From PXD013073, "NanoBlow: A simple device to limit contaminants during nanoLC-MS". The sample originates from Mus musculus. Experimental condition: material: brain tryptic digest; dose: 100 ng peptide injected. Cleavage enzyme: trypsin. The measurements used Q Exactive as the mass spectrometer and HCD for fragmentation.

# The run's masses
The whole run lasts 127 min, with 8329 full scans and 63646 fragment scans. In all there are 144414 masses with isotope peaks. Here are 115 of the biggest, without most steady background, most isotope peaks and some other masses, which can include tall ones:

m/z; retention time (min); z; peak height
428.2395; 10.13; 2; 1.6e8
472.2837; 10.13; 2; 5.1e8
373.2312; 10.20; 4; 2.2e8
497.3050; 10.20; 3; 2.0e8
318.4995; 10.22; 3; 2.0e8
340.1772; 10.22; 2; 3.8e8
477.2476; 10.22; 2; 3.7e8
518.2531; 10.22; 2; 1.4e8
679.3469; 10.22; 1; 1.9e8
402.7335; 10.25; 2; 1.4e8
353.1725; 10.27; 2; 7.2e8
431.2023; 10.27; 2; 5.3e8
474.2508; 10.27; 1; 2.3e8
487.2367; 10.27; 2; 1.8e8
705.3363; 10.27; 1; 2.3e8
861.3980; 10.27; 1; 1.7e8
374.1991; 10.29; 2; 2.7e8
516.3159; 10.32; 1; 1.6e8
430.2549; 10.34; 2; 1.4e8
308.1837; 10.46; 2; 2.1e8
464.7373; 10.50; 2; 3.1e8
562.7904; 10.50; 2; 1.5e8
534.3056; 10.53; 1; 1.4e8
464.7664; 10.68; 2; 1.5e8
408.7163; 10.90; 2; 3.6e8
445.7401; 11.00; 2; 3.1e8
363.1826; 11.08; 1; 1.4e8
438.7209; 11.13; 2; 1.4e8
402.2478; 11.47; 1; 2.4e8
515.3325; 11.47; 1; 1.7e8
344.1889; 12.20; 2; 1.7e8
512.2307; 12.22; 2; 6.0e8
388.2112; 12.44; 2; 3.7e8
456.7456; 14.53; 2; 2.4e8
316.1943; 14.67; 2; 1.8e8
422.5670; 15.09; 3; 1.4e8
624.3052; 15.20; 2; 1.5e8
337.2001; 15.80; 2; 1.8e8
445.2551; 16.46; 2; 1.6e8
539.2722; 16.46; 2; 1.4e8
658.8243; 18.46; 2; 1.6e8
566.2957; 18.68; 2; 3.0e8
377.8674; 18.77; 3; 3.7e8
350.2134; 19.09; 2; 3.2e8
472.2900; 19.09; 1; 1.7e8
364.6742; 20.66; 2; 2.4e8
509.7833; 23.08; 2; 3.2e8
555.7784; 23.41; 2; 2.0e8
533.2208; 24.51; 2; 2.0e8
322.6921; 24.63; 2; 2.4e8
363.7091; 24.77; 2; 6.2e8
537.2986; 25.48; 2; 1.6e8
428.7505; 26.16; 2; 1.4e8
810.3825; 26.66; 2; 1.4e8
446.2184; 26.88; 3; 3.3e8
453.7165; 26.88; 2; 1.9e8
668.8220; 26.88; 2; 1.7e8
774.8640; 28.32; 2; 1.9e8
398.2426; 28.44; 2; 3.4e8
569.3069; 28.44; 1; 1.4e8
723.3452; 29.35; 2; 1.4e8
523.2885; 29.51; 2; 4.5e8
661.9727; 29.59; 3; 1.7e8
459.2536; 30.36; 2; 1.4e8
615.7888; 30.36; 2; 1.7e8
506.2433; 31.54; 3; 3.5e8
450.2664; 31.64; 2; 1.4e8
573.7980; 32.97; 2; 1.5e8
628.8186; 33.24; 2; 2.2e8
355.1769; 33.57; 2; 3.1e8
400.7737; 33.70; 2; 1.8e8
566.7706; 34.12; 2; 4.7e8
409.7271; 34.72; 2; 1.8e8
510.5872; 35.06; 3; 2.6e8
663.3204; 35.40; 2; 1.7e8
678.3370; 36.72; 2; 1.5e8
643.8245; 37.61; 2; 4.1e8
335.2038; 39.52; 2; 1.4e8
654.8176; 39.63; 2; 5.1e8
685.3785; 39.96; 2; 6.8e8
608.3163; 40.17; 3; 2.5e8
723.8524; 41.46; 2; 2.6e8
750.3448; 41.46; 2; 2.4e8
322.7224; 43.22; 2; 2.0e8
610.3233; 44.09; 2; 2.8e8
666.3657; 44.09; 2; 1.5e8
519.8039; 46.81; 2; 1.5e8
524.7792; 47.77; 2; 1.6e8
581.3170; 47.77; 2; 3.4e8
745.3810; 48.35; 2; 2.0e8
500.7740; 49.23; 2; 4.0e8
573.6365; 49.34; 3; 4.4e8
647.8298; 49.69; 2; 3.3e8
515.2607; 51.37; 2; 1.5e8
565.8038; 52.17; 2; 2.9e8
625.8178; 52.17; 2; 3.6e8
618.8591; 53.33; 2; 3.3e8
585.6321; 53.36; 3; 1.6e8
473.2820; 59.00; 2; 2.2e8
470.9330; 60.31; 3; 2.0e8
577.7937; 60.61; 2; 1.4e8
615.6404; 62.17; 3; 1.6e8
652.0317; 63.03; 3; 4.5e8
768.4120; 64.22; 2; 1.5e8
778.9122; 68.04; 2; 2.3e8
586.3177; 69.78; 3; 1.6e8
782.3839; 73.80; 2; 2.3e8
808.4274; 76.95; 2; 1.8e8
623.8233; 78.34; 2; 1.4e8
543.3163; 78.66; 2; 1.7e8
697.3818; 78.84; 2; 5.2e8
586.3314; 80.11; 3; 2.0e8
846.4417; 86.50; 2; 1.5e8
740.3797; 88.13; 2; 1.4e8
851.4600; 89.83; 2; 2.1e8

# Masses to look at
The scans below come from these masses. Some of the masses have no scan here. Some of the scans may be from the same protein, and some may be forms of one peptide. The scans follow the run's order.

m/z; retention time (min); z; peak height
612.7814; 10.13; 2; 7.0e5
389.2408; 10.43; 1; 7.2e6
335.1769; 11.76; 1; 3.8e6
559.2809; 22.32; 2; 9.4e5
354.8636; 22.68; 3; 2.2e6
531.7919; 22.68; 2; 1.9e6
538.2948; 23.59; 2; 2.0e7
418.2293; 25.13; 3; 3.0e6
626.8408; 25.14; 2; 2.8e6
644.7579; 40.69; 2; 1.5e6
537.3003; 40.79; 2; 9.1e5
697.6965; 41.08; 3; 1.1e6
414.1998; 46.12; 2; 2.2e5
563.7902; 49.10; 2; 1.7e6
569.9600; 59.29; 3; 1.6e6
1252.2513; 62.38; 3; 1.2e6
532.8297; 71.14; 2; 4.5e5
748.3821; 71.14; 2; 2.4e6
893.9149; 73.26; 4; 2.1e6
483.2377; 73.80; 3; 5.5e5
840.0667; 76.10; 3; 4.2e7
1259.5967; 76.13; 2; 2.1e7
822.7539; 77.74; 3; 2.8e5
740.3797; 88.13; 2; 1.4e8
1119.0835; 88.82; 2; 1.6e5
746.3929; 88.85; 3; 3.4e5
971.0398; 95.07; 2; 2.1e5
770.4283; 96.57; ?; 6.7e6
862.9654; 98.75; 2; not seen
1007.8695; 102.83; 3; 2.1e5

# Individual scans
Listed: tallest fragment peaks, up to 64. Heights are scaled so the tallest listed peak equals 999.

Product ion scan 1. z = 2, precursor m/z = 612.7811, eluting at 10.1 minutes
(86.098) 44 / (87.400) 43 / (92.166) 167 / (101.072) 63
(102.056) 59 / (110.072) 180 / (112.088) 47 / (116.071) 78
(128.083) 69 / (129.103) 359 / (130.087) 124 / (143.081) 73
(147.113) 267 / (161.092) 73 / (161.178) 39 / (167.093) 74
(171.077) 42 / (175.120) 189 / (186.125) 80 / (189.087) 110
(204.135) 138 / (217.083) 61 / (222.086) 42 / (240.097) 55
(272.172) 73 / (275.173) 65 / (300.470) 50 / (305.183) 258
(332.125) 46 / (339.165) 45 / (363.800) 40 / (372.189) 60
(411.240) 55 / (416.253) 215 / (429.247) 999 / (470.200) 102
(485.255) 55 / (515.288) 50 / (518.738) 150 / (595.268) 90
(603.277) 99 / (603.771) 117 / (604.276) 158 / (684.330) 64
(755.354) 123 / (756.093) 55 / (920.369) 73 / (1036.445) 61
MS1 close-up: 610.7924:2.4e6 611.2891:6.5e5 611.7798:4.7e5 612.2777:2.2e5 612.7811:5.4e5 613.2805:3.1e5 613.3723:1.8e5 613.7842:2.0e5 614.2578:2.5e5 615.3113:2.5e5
Labelled peaks: 110.072 immonium H | 129.103 y1-H2O | 130.087 y1-NH3 | 147.113 y1 | 161.092 a2 | 171.077 b2-H2O | 186.125 y2-H2O | 189.087 b2 | 204.135 y2 | 305.183 y3 | 470.200 b5 | 518.738 y10++ | 603.771 precursor-H2O++ | 604.276 precursor-NH3++ | 684.330 y6 | 755.354 y7 | 920.369 b9
Peptide candidates: {"STSGHAYTDTGK": 0.99}
Source protein: Non-selective voltage-gated ion channel VDAC3 (Vdac3, Q60931)

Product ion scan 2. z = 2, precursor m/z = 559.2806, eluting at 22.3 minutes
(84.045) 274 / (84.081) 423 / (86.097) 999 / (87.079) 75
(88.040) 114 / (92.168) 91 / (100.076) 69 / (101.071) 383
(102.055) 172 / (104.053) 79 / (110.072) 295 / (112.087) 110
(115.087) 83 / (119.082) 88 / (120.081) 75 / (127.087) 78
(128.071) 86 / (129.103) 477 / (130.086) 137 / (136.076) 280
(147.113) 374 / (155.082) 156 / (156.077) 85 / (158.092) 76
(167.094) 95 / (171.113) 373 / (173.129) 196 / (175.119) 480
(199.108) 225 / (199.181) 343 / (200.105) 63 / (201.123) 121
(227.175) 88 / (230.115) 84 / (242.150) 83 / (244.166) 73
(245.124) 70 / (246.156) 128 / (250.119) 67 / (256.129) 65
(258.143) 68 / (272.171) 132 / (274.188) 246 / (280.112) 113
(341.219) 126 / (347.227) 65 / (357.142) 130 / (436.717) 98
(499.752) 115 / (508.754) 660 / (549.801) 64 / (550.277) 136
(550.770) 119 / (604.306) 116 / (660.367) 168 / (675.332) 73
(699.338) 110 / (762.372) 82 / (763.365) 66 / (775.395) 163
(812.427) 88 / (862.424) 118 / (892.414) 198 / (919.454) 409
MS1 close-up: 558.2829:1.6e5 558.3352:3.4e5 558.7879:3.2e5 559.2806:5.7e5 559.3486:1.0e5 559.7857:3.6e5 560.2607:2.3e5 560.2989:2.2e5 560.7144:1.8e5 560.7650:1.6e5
Labelled peaks: 84.045 immonium E-H2O | 88.040 immonium D | 102.055 immonium E | 112.087 immonium R-NH3 | 158.092 y1-NH3 | 171.113 a2 | 175.119 y1 | 199.108 b2 | 256.129 b3 | 258.143 internal GTV | 274.188 y2 | 357.142 internal PGSD | 499.752 y10-H2O++ | 508.754 y10++ | 550.277 precursor-H2O++ | 550.770 precursor-NH3++ | 660.367 y6 | 775.395 y7 | 862.424 y8 | 919.454 y9
Peptide candidates: {"TPGSDGTVEVR": 0.99}
Source protein: Immunoglobulin superfamily member 21 (Igsf21, Q7TNR6)

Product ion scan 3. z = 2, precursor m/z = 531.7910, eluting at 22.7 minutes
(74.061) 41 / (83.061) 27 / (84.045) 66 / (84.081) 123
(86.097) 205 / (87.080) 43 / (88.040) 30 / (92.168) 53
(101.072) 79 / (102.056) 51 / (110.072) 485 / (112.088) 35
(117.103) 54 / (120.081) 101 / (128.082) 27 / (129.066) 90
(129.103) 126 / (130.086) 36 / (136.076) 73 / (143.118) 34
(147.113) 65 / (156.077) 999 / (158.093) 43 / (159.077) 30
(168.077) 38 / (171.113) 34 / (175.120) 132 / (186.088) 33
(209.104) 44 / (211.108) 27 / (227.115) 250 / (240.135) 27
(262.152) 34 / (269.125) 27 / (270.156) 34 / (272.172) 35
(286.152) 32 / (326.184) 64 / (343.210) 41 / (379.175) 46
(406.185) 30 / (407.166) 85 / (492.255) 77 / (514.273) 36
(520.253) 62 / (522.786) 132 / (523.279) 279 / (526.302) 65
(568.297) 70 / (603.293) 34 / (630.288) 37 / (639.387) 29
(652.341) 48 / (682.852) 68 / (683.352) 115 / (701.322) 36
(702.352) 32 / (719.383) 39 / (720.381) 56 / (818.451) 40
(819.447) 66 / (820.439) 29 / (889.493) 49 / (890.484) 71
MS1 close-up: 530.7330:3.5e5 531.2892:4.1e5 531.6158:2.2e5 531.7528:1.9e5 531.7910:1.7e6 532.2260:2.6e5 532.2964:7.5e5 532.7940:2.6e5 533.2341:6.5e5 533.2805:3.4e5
Labelled peaks: 74.061 immonium T | 84.045 immonium Q-NH3 | 86.097 immonium L/I | 101.072 a1 | 110.072 immonium H | 143.118 internal VA-CO | 156.077 y1 | 158.093 a2 | 159.077 internal GT | 168.077 b2-H2O | 171.113 internal VA | 186.088 b2 | 209.104 y2-H2O | 227.115 y2 | 269.125 b3-H2O | 326.184 y3 | 406.185 b4-H2O | 407.166 b4-NH3 | 520.253 b5-NH3 | 522.786 precursor-H2O++ | 523.279 precursor-NH3++ | 526.302 y5 | 639.387 y6 | 719.383 b7-H2O | 818.451 b8-H2O | 819.447 b8-NH3 | 889.493 b9-H2O | 890.484 b9-NH3
Peptide candidates: {"QGTHITVVAH": 0.99}
Source protein: Pyruvate dehydrogenase E1 component subunit beta, mitochondrial (Pdhb, Q9D051)

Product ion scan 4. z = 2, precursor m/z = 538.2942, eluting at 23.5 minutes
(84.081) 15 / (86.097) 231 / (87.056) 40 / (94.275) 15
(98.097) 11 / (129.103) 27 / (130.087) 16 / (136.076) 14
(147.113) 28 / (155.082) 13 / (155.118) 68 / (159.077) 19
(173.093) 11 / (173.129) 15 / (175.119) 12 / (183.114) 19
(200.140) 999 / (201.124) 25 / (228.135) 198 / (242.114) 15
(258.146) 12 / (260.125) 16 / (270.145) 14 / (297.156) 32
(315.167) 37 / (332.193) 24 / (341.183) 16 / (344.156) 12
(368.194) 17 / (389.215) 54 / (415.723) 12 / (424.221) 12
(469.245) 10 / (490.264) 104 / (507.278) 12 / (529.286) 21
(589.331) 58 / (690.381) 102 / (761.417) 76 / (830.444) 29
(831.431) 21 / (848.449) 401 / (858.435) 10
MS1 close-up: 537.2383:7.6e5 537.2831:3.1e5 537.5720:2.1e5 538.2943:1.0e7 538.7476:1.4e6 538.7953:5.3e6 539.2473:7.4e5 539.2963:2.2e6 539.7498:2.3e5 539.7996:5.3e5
Labelled peaks: 84.081 immonium K-NH3 | 86.097 immonium L/I | 87.056 a1 | 129.103 y1-H2O | 130.087 y1-NH3 | 147.113 y1 | 155.082 internal AT-H2O | 159.077 internal SA | 173.093 internal AT | 173.129 internal LS-CO | 183.114 internal LS-H2O | 200.140 a2 | 201.124 internal LS | 228.135 b2 | 242.114 internal SAT-H2O | 258.146 y2-NH3 | 260.125 internal SAT | 297.156 b3-H2O | 315.167 b3 | 332.193 y3 | 344.156 internal TGGQ | 368.194 b4-H2O | 389.215 y4 | 415.723 y9-H2O++ | 469.245 b5-H2O | 490.264 y5 | 529.286 precursor-H2O++ | 589.331 y6 | 690.381 y7 | 761.417 y8 | 830.444 y9-H2O | 848.449 y9
Peptide candidates: {"[+57.0215]-GLSATVTGGQK": 0.60}
Source protein: Myelin proteolipid protein (Plp1, P60202), if the peptide is right

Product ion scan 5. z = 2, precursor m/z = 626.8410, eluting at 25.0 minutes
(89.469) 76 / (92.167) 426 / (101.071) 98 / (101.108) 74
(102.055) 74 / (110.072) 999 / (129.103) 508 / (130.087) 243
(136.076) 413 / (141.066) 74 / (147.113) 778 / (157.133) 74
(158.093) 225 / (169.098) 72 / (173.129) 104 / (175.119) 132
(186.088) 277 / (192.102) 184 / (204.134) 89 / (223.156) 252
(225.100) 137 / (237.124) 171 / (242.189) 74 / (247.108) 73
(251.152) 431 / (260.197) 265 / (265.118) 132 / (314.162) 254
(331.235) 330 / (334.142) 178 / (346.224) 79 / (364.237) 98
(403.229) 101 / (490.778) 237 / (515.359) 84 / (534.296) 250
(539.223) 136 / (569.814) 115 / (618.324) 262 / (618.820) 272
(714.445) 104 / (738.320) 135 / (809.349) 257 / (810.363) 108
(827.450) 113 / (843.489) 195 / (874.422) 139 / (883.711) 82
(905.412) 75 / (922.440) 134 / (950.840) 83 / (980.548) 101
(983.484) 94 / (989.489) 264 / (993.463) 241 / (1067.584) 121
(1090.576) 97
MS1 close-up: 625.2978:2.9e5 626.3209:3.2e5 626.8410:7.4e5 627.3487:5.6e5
Labelled peaks: 101.071 immonium Q | 101.108 immonium K | 102.055 immonium E | 110.072 immonium H | 129.103 y1-H2O | 130.087 y1-NH3 | 147.113 y1 | 158.093 a2 | 186.088 b2 | 225.100 internal SH | 260.197 y2 | 331.235 y3 | 334.142 b6++ | 490.778 y9++ | 515.359 y5 | 534.296 y10++ | 539.223 b5 | 569.814 y11++ | 618.324 precursor-NH3++ | 714.445 y7 | 738.320 b7 | 809.349 b8 | 843.489 y8 | 905.412 b9-NH3 | 922.440 b9 | 980.548 y9 | 993.463 b10 | 1067.584 y10
Peptide candidates: {"NASHEQAAIALK": 0.99}
Source protein: Disks large homolog 4 (Dlg4, Q62108)

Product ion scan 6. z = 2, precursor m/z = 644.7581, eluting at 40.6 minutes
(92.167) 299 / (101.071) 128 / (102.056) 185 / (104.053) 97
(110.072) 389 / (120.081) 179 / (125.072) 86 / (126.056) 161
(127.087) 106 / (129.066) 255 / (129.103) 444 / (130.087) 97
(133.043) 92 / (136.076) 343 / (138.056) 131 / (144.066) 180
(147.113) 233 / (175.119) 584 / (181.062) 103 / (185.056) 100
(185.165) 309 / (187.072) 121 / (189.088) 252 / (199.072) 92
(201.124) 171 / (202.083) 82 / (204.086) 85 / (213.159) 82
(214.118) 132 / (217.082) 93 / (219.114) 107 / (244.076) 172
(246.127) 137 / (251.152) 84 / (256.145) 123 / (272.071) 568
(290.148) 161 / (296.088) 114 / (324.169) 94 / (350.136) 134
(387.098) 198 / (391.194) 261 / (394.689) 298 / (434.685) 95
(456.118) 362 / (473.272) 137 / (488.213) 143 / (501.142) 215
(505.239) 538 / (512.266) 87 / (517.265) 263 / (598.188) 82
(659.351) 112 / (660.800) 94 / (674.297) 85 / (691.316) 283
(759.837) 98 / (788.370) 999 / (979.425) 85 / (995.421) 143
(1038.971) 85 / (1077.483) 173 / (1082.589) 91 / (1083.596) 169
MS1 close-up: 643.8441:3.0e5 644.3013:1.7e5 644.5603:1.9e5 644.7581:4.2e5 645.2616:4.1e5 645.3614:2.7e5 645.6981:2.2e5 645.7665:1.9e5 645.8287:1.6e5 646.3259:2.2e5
Labelled peaks: 101.071 immonium Q | 133.043 immonium C(cam) | 175.119 y1 | 244.076 a2 | 272.071 b2 | 290.148 y2 | 387.098 b3 | 391.194 y3 | 394.689 y6++ | 488.213 y4-NH3 | 501.142 b4 | 505.239 y4 | 598.188 b5 | 674.297 y5-NH3 | 691.316 y5 | 788.370 y6
Peptide candidates: {"[-17.0265]-QC[+57.0215]DNPWNTDR": 0.99}
Source protein: Sodium- and chloride-dependent GABA transporter 1 (Slc6a1, P31648)

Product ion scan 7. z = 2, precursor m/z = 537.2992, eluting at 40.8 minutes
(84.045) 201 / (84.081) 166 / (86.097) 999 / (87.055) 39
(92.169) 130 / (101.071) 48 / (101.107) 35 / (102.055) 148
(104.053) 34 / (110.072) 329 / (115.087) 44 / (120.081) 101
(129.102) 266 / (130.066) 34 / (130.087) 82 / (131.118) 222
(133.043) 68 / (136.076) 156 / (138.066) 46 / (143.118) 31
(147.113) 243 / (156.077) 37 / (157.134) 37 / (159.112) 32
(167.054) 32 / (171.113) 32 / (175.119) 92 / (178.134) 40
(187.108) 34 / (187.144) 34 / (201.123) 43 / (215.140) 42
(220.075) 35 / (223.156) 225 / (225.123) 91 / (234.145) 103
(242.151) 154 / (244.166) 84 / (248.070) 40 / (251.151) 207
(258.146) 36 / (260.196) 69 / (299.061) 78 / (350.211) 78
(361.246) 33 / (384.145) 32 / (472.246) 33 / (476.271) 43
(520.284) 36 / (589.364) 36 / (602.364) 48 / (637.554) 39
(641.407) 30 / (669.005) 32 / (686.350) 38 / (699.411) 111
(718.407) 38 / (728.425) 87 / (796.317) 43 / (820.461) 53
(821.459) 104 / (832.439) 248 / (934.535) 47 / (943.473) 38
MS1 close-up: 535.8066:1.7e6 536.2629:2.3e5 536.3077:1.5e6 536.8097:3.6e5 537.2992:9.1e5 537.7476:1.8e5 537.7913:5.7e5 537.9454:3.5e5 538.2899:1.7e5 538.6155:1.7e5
Labelled peaks: 84.045 immonium E-H2O | 84.081 immonium K-NH3 | 86.097 immonium L/I | 87.055 immonium N | 101.071 immonium Q | 101.107 immonium K | 102.055 immonium E | 129.102 y1-H2O | 130.087 y1-NH3 | 147.113 y1 | 225.123 b2-NH3 | 242.151 b2 | 260.196 y2 | 361.246 y3 | 472.246 y8-NH3++ | 476.271 y4 | 589.364 y5 | 718.407 y6 | 832.439 y7 | 943.473 y8-NH3
Peptide candidates: {"LQNELDTLK": 0.99}
Source protein: CAP-Gly domain-containing linker protein 1 (Clip1, Q922J3)

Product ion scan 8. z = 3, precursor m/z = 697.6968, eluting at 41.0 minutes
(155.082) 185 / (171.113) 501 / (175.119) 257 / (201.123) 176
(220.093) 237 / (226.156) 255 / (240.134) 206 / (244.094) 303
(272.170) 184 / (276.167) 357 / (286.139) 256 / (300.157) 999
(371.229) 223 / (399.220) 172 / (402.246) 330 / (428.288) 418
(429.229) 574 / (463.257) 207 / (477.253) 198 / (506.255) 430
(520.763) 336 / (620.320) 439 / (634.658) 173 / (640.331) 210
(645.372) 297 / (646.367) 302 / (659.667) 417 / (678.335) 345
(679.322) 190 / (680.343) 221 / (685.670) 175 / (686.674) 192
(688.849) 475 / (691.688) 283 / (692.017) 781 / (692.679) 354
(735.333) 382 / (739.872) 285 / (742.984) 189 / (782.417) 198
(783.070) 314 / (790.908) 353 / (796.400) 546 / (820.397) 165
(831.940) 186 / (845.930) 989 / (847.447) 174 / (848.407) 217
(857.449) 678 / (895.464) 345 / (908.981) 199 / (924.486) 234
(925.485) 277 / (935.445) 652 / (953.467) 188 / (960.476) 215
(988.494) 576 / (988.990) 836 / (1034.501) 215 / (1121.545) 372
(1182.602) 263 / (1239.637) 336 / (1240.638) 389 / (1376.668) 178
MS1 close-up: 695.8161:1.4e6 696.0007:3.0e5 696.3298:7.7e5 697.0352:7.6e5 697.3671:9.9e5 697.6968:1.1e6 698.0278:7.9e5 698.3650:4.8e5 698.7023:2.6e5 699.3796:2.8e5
Labelled peaks: 175.119 y1 | 244.094 b2 | 276.167 y2 | 477.253 b9-NH3++ | 506.255 y4 | 520.763 b10-NH3++ | 646.367 internal PKPHSV | 678.335 y12++ | 691.688 precursor-H2O+++ | 692.017 precursor-NH3+++ | 735.333 y6 | 790.908 y14++ | 847.447 y15++ | 848.407 y7 | 924.486 y17++ | 935.445 y8 | 1034.501 y9 | 1121.545 y10
Peptide candidates: {"QDGPLPKPHSVSLNDTETR": 0.99}
Source protein: Vesicle-associated membrane protein-associated protein A (Vapa, Q9WV55)

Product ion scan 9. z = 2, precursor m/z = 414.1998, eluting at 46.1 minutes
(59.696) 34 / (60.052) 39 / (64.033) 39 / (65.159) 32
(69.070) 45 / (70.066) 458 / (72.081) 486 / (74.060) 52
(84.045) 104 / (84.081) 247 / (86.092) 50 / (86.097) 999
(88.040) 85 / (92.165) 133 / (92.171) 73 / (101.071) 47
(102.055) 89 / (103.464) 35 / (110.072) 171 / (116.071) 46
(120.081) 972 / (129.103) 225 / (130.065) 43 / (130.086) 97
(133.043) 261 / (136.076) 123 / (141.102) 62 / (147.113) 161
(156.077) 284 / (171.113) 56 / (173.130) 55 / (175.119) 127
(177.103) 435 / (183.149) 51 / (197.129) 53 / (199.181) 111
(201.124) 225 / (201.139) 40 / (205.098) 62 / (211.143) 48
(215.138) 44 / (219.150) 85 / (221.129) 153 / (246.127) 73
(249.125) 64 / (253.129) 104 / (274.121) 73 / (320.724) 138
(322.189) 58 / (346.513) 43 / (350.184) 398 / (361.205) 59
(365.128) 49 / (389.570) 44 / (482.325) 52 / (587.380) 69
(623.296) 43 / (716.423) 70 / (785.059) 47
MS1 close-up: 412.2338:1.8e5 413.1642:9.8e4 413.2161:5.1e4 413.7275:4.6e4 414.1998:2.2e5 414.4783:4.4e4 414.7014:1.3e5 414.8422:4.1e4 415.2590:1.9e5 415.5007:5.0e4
Labelled peaks: -
Peptide candidates: unidentified

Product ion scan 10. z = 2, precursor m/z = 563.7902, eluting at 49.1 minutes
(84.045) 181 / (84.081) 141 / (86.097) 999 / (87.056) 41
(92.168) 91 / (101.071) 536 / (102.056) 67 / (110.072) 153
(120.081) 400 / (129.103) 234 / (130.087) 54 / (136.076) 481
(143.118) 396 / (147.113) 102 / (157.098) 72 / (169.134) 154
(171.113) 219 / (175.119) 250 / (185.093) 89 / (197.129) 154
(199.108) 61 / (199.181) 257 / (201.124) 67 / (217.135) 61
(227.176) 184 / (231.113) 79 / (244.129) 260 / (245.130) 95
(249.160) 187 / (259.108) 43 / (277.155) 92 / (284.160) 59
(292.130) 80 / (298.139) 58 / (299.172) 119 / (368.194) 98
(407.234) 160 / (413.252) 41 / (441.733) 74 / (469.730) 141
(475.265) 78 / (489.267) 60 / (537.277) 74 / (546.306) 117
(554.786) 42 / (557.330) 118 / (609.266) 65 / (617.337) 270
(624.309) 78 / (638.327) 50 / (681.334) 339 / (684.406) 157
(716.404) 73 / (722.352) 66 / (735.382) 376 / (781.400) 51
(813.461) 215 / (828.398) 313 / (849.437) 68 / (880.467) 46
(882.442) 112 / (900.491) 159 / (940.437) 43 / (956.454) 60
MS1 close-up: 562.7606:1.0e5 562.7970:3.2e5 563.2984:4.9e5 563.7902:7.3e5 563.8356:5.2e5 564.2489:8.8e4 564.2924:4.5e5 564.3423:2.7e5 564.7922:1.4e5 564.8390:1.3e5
Labelled peaks: 84.045 immonium Q-NH3 | 86.097 immonium L/I | 101.071 immonium Q | 120.081 immonium F | 143.118 a2 | 171.113 b2 | 175.119 y1 | 292.130 internal FGS | 299.172 b3 | 469.730 y8-H2O++ | 537.277 y4 | 554.786 precursor-H2O++ | 624.309 y5 | 681.334 y6 | 828.398 y7 | 956.454 y8
Peptide candidates: {"GLQFGSSFQR": 0.99}
Source protein: Disks large-associated protein 2 (Dlgap2, Q8BJ42)
Apparently also in the isolation window: LLSPVAAASAAR, 2+, precursor 563.84. Ions: 227.176 b2 | 475.265 y5 | 617.337 y7 | 716.404 y8 | 813.461 y9 | 900.491 y10

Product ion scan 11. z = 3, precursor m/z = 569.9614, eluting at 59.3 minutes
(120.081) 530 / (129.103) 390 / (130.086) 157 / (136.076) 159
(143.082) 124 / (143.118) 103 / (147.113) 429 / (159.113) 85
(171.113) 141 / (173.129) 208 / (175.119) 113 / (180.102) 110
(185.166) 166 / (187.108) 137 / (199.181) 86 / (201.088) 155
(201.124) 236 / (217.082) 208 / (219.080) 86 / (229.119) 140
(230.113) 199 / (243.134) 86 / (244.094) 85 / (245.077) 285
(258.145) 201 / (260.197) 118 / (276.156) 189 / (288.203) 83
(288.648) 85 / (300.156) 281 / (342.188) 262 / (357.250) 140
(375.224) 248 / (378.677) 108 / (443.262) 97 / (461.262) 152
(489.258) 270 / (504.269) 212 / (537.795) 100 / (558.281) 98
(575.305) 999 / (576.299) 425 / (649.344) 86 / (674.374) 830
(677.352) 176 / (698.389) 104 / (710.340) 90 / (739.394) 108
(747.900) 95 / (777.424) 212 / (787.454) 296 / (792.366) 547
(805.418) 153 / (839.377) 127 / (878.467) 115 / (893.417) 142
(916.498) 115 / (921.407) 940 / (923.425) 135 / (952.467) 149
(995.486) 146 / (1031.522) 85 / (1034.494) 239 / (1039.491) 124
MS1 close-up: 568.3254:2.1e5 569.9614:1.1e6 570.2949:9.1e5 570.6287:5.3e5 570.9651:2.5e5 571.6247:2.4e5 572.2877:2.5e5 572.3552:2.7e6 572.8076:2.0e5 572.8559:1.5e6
Labelled peaks: 120.081 immonium F | 129.103 y1-H2O | 130.086 y1-NH3 | 143.118 internal VA-CO | 147.113 y1 | 171.113 internal VA | 201.088 internal AE | 201.124 internal EV-CO | 217.082 internal TD | 229.119 internal EV | 243.134 internal EL | 245.077 internal DE | 258.145 y2-H2O | 276.156 y2 | 288.648 b5++ | 300.156 internal VAE | 342.188 b3 | 375.224 y3 | 461.262 a4 | 489.258 b4 | 504.269 y4 | 558.281 b5-H2O | 575.305 y5 | 576.299 b5 | 674.374 y6 | 787.454 y7 | 792.366 b7 | 893.417 a8 | 916.498 y8 | 921.407 b8 | 1031.522 y9 | 1034.494 b9
Peptide candidates: {"RGQFSTDELVAEVEK": 0.99}
Source protein: Clathrin heavy chain 1 (Cltc, Q68FD5)

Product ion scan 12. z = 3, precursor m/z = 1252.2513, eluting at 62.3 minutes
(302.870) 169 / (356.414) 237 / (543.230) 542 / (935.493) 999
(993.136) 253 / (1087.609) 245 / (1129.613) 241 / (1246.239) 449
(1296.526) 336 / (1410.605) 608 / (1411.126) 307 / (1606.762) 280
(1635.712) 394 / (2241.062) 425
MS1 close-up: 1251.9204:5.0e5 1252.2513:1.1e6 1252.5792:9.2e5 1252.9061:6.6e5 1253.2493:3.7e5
Labelled peaks: 543.230 b5 | 935.493 y8 | 1246.239 precursor-NH3+++
Peptide candidates: {"HGGYQPSDEHKTDLNPDNLQGGDDLDPNYVLSSR via the M+1 peak": 0.20, "HGGYQPSDEHKTDLNPDN[+0.9840]LQGGDDLDPNYVLSSR": 0.15, "HGGYQPSDEHKTDLN[+0.9840]PDNLQGGDDLDPNYVLSSR": 0.10, "HGGYQPSDEHKTDLNPDNLQ[+0.9840]GGDDLDPNYVLSSR": 0.05}
Source protein: Creatine kinase B-type (Ckb, Q04447), if the peptide is right

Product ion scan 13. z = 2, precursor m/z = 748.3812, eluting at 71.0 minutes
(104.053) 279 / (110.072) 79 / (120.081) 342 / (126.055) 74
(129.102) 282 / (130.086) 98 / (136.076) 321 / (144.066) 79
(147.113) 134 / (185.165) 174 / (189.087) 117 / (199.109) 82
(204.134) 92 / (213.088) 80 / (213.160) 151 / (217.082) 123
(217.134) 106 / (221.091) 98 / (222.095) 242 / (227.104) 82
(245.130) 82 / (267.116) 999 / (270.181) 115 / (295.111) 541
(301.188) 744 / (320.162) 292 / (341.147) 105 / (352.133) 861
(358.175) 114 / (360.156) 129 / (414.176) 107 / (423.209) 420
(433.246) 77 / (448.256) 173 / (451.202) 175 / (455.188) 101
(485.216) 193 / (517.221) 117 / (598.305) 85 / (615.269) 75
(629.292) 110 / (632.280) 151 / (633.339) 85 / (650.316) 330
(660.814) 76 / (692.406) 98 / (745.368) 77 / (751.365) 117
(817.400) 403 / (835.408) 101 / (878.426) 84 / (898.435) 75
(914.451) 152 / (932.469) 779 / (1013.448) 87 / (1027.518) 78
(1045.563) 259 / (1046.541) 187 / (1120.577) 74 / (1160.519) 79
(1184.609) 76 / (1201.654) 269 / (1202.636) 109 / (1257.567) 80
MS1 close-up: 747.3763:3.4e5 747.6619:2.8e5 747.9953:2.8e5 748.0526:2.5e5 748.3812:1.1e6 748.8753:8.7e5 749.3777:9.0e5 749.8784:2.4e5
Labelled peaks: 104.053 immonium M | 120.081 immonium F | 129.102 y1-H2O | 130.086 y1-NH3 | 136.076 immonium Y | 147.113 y1 | 185.165 internal VL-CO | 204.134 y2 | 213.160 internal VL | 217.134 internal FP-CO | 221.091 internal YG | 245.130 internal FP | 267.116 a2 | 270.181 internal GVL | 295.111 b2 | 301.188 y3 | 320.162 internal YGV | 352.133 b3 | 414.176 internal PW[+15.9949]N | 423.209 a4 | 433.246 internal YGVL | 448.256 y4 | 451.202 b4 | 485.216 internal PW[+15.9949]NA | 632.280 internal PW[+15.9949]NAF | 633.339 y6 | 835.408 y7 | 932.469 y8 | 1184.609 y11-NH3
Peptide candidates: {"MYGVLPW[+15.9949]NAFPGK": 0.75}
Source protein: Myelin proteolipid protein (Plp1, P60202), if the peptide is right

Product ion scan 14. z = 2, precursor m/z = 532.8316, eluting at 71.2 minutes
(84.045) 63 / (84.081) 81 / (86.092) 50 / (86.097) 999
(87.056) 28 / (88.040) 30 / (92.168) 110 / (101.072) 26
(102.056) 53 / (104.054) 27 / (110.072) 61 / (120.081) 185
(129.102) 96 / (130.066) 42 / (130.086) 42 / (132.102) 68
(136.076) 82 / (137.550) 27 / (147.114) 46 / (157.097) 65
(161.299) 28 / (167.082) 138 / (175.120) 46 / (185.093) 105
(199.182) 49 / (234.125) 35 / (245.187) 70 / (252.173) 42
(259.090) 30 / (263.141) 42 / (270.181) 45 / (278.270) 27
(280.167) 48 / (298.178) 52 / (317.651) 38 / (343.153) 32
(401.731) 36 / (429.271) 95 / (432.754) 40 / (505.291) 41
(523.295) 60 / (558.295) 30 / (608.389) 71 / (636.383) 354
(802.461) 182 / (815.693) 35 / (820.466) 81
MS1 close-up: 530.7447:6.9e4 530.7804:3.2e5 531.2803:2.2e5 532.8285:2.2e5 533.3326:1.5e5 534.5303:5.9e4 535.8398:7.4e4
Labelled peaks: 86.097 immonium L/I | 132.102 y1 | 157.097 internal PS-CO | 167.082 internal PS-H2O | 185.093 internal PS | 245.187 y2 | 280.167 internal LPS-H2O | 298.178 internal LPS | 401.731 b8-H2O++ | 429.271 y4 | 505.291 b5-H2O | 523.295 b5 | 608.389 a6 | 636.383 b6 | 802.461 b8-H2O | 820.466 b8
Peptide candidates: {"RAPPTLPSIL": 0.90}
Source protein: Voltage-gated potassium channel KCNC3 (Kcnc3, Q63959)

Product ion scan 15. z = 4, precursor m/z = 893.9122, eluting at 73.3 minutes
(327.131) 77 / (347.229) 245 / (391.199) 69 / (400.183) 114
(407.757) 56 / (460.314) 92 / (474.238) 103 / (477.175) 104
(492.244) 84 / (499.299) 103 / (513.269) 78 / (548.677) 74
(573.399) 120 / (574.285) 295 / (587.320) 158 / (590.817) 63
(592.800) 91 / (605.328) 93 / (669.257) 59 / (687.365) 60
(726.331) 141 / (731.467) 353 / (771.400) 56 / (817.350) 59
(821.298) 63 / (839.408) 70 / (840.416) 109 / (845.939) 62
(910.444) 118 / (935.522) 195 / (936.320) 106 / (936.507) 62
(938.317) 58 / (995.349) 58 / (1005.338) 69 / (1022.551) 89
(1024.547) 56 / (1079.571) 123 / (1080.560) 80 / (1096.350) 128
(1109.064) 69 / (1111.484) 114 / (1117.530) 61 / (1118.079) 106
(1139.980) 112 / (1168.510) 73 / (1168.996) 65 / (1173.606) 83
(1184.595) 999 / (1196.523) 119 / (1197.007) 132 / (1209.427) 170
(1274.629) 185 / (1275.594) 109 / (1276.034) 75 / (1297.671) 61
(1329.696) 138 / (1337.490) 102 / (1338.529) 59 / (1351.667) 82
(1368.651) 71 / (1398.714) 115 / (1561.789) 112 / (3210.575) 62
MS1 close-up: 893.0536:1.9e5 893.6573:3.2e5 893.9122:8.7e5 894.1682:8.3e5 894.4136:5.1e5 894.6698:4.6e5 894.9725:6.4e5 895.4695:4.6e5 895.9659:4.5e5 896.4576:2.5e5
Labelled peaks: 347.229 y3 | 460.314 y4 | 548.677 b8++ | 573.399 y5 | 590.817 y12++ | 669.257 b10++ | 731.467 y7 | 821.298 b6 | 935.522 y9 | 936.320 b7 | 1022.551 y10 | 1079.571 y11 | 1096.350 b8 | 1111.484 b18++ | 1139.980 b19++ | 1168.510 b20++ | 1173.606 y24-H2O++ | 1197.007 b21++ | 1209.427 b9 | 1276.034 b23++ | 1337.490 b10 | 1351.667 y15
Peptide candidates: {"KEC[+57.0215]ENC[+57.0215]DC[+57.0215]LQGFQ[+0.9840]LTHSLGGGTGSGM[+15.9949]GTLLISK": 0.75, "KEC[+57.0215]ENC[+57.0215]DC[+57.0215]LQ[+0.9840]GFQLTHSLGGGTGSGM[+15.9949]GTLLISK": 0.15}
Source protein: Tubulin beta-3 chain (Tubb3, Q9ERD7)

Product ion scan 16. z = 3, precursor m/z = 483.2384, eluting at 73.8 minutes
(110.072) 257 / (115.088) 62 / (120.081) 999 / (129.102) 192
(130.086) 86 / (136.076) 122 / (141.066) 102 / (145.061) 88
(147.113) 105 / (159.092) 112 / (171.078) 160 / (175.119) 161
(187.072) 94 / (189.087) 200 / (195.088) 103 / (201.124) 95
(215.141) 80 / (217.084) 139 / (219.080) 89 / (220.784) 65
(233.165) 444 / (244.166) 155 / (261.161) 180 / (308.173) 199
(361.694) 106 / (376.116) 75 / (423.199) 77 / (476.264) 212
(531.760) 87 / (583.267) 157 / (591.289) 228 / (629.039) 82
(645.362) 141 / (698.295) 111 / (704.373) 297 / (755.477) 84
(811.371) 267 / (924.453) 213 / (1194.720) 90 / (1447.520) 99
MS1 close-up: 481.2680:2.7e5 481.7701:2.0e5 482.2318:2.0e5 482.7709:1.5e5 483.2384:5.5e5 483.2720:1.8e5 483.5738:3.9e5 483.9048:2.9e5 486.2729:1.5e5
Labelled peaks: 110.072 immonium H | 120.081 immonium F | 175.119 y1 | 189.087 a2 | 217.084 b2 | 308.173 internal LGH | 423.199 internal DLGH | 583.267 y4 | 698.295 y5 | 811.371 y6 | 924.453 y7
Peptide candidates: {"TDLGHILDFTC[+57.0215]R": 0.99}
Source protein: Nischarin (Nisch, Q80TM9)

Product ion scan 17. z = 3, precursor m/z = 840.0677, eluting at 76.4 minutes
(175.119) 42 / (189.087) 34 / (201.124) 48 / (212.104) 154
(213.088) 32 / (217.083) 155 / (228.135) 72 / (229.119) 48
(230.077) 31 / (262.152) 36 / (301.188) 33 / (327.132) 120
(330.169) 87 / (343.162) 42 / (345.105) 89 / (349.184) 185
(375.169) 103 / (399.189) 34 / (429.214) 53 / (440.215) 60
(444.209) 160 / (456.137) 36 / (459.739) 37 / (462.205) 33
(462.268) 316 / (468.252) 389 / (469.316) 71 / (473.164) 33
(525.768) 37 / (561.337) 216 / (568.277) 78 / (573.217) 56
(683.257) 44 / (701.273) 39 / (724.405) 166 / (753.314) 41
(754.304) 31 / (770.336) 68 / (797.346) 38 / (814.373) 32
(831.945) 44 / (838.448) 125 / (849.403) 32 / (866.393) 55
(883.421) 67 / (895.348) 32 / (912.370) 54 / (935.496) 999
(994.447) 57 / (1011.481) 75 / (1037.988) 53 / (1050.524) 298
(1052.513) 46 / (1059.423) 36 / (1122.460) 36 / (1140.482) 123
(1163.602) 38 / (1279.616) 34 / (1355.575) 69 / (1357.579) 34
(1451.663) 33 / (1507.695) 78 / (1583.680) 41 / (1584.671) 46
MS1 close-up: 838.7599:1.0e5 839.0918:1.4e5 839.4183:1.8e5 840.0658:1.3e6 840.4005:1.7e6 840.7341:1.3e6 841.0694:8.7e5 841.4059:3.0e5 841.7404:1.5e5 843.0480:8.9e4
Labelled peaks: 175.119 y1 | 189.087 a2 | 201.124 internal LS | 212.104 internal NP | 213.088 internal PD | 217.083 b2 | 228.135 internal LN | 229.119 internal DL | 230.077 internal DN | 262.152 y2 | 327.132 internal NPD | 330.169 b3 | 343.162 internal DLN | 345.105 internal GGDD | 349.184 y3 | 375.169 internal PNY | 440.215 internal DLNP | 444.209 b4 | 459.739 y8-NH3++ | 462.268 y4 | 468.252 y8++ | 525.768 y9++ | 561.337 y5 | 568.277 internal PDNLQ | 724.405 y6 | 753.314 b7-NH3 | 770.336 b7 | 838.448 y7 | 866.393 b8-NH3 | 883.421 b8 | 935.496 y8 | 994.447 b9-NH3 | 1011.481 b9 | 1037.988 y19++ | 1050.524 y9 | 1163.602 y10 | 1355.575 b13 | 1507.695 y14 | 1583.680 b15 | 1584.671 b15 13C
Peptide candidates: {"TDLNPDNLQGGDDLDPNYVLSSR": 0.99}
Source protein: Creatine kinase B-type (Ckb, Q04447)

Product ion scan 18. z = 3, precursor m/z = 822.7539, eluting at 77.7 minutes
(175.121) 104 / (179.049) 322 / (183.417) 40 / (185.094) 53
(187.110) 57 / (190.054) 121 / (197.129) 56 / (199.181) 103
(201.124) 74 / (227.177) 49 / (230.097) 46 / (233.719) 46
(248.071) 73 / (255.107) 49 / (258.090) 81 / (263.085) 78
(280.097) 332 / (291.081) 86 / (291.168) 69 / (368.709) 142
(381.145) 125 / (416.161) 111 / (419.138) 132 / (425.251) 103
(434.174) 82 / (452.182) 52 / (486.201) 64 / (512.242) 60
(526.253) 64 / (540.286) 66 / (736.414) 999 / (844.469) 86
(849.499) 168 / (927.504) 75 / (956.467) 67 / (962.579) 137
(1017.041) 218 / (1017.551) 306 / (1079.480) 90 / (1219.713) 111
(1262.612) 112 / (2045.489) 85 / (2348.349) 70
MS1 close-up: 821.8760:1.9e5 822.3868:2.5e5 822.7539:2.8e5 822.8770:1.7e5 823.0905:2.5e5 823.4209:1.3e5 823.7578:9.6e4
Labelled peaks: 175.121 y1 | 187.110 b2 | 197.129 internal PV | 199.181 internal LL-CO | 201.124 internal TV | 227.177 internal LL | 230.097 internal C[+57.0215]P-CO | 248.071 internal SC[+57.0215] | 258.090 internal C[+57.0215]P | 368.709 y6++ | 416.161 b4-H2O | 425.251 y7++ | 434.174 b4 | 486.201 internal PC[+57.0215]VE | 540.286 y4 | 736.414 y6 | 849.499 y7 | 962.579 y8 | 1017.041 y18++ | 1017.551 y18++ 13C | 1219.713 y11
Peptide candidates: {"VSSC[+57.0215]PC[+57.0215]VETVQGSLLIPVHVER": 0.90}
Source protein: Plexin-B1 (Plxnb1, Q8CJH3)

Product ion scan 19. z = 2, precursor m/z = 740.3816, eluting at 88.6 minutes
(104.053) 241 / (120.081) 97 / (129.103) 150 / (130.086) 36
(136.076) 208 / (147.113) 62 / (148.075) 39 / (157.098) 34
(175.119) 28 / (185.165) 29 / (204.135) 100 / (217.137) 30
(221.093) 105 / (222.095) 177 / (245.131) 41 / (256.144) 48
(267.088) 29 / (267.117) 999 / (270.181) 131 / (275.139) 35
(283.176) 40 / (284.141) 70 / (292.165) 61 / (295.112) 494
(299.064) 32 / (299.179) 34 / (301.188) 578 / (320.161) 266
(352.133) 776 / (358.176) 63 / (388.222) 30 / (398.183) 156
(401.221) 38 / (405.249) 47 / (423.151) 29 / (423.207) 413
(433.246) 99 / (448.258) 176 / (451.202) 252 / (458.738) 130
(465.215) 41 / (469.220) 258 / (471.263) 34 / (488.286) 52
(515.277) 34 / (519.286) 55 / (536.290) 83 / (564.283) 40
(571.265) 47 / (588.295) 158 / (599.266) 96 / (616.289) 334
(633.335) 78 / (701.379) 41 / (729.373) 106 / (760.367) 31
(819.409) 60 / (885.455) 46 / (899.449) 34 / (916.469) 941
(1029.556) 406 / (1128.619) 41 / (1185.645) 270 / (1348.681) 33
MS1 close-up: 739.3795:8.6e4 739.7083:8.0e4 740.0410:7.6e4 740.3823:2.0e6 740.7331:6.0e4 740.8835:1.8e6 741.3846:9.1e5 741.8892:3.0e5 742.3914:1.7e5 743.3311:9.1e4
Labelled peaks: 104.053 immonium M | 120.081 immonium F | 129.103 y1-H2O | 130.086 y1-NH3 | 136.076 immonium Y | 147.113 y1 | 157.098 internal GV | 204.135 y2 | 221.093 internal YG | 245.131 internal FP | 256.144 internal PW-CO | 267.117 a2 | 270.181 internal GVL | 283.176 y3-H2O | 284.141 internal PW | 295.112 b2 | 301.188 y3 | 320.161 internal YGV | 352.133 b3 | 398.183 internal PWN | 423.207 a4 | 433.246 internal YGVL | 448.258 y4 | 451.202 b4 | 458.738 y8++ | 469.220 internal PWNA | 515.277 y9++ | 519.286 y5 | 536.290 a5 | 564.283 b5 | 616.289 internal PWNAF | 633.335 y6 | 819.409 y7 | 899.449 y8-NH3 | 916.469 y8 | 1029.556 y9 | 1128.619 y10 | 1185.645 y11
Peptide candidates: {"MYGVLPWNAFPGK": 0.99}
Source protein: Myelin proteolipid protein (Plp1, P60202)

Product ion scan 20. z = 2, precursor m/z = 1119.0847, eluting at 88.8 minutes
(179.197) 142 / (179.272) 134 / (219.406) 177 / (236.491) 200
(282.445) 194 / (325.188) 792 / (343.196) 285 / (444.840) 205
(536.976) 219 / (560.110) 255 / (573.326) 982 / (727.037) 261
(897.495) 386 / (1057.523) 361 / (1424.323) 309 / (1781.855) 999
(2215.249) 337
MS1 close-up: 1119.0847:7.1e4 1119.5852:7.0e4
Labelled peaks: 325.188 b4-H2O | 343.196 b4 | 897.495 y8 | 1057.523 y9 | 1781.855 y16
Peptide candidates: {"AALSLPANVEDVC[+57.0215]PNIPSLEK": 0.90}
Source protein: Ryanodine receptor 2 (Ryr2, E9Q401)

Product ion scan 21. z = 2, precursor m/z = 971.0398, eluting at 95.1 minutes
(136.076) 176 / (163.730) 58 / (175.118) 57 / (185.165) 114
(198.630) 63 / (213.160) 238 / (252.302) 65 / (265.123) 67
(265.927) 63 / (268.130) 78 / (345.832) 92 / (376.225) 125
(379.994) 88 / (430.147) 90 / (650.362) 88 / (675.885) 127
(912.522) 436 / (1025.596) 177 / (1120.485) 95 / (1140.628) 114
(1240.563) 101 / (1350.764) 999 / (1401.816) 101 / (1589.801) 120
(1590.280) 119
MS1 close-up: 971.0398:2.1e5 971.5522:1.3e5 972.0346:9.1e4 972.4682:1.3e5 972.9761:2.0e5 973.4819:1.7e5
Labelled peaks: 136.076 immonium Y | 175.118 y1 | 185.165 a2 | 213.160 b2 | 376.225 b3 | 675.885 y12++ | 912.522 y8 | 1025.596 y9 | 1140.628 y10 | 1350.764 y12
Peptide candidates: {"LVYSQPLDLPEAVEVIR": 0.90}
Source protein: DmX-like protein 2 (Dmxl2, Q8BPN8)

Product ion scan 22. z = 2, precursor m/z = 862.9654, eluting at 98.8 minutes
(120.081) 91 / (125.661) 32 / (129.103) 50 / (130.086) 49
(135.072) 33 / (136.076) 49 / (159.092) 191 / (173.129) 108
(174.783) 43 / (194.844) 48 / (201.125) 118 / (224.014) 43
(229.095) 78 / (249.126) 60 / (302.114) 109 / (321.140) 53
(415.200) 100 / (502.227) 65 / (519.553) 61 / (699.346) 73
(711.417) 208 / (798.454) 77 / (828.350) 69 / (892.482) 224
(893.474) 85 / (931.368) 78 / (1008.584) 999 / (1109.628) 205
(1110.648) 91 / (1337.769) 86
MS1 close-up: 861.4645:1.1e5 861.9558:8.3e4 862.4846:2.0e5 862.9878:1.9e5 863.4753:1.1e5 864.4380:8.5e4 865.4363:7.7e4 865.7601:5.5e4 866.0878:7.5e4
Labelled peaks: -
Peptide candidates: unassigned

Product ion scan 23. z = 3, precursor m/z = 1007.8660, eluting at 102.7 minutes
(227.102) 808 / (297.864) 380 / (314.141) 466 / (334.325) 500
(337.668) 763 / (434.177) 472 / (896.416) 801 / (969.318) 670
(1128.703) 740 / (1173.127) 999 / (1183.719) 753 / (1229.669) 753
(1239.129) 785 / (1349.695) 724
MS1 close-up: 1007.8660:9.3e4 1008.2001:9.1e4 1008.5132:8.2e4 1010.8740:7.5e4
Labelled peaks: 1128.703 y10 | 1173.127 y21++ | 1229.669 y22++
Peptide candidates: {"ASEIC[+57.0215]LDDVATTEKELDTVEVLKAIQK via the M+3 peak": 0.60}
Source protein: Nischarin (Nisch, Q80TM9), if the peptide is right

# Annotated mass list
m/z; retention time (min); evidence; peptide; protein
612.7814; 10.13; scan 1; STSGHAYTDTGK; Vdac3
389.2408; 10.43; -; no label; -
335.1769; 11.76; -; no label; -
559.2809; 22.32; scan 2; TPGSDGTVEVR; Igsf21
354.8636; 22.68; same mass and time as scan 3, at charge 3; QGTHITVVAH; Pdhb
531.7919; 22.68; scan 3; QGTHITVVAH; Pdhb
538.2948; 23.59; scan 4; [+57.0215]-GLSATVTGGQK (uncertain); Plp1, if the peptide is right
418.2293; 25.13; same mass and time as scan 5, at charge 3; NASHEQAAIALK; Dlg4
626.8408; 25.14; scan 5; NASHEQAAIALK; Dlg4
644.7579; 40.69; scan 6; [-17.0265]-QC[+57.0215]DNPWNTDR; Slc6a1
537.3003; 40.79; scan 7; LQNELDTLK; Clip1
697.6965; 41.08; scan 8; QDGPLPKPHSVSLNDTETR; Vapa
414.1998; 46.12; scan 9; no label; -
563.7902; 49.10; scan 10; GLQFGSSFQR; Dlgap2
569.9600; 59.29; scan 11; RGQFSTDELVAEVEK; Cltc
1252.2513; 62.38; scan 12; HGGYQPSDEHKTDLNPDNLQGGDDLDPNYVLSSR via the M+1 peak (only a guess); Ckb, if the peptide is right
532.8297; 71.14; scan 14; RAPPTLPSIL; Kcnc3
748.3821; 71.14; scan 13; MYGVLPW[+15.9949]NAFPGK (uncertain); Plp1, if the peptide is right
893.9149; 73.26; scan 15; KEC[+57.0215]ENC[+57.0215]DC[+57.0215]LQGFQ[+0.9840]LTHSLGGGTGSGM[+15.9949]GTLLISK (site uncertain); Tubb3
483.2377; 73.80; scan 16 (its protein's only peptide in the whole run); TDLGHILDFTC[+57.0215]R; Nisch (rests on one peptide)
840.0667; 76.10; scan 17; TDLNPDNLQGGDDLDPNYVLSSR; Ckb
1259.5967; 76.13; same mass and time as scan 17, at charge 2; TDLNPDNLQGGDDLDPNYVLSSR; Ckb
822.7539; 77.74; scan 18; VSSC[+57.0215]PC[+57.0215]VETVQGSLLIPVHVER; Plxnb1
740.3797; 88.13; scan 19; MYGVLPWNAFPGK; Plp1
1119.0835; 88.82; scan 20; AALSLPANVEDVC[+57.0215]PNIPSLEK; Ryr2
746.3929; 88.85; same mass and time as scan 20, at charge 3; AALSLPANVEDVC[+57.0215]PNIPSLEK; Ryr2
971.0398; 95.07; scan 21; LVYSQPLDLPEAVEVIR; Dmxl2
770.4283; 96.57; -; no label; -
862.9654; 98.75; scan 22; no label; -
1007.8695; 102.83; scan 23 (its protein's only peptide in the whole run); ASEIC[+57.0215]LDDVATTEKELDTVEVLKAIQK via the M+3 peak (uncertain); Nisch, if the peptide is right (rests on one peptide)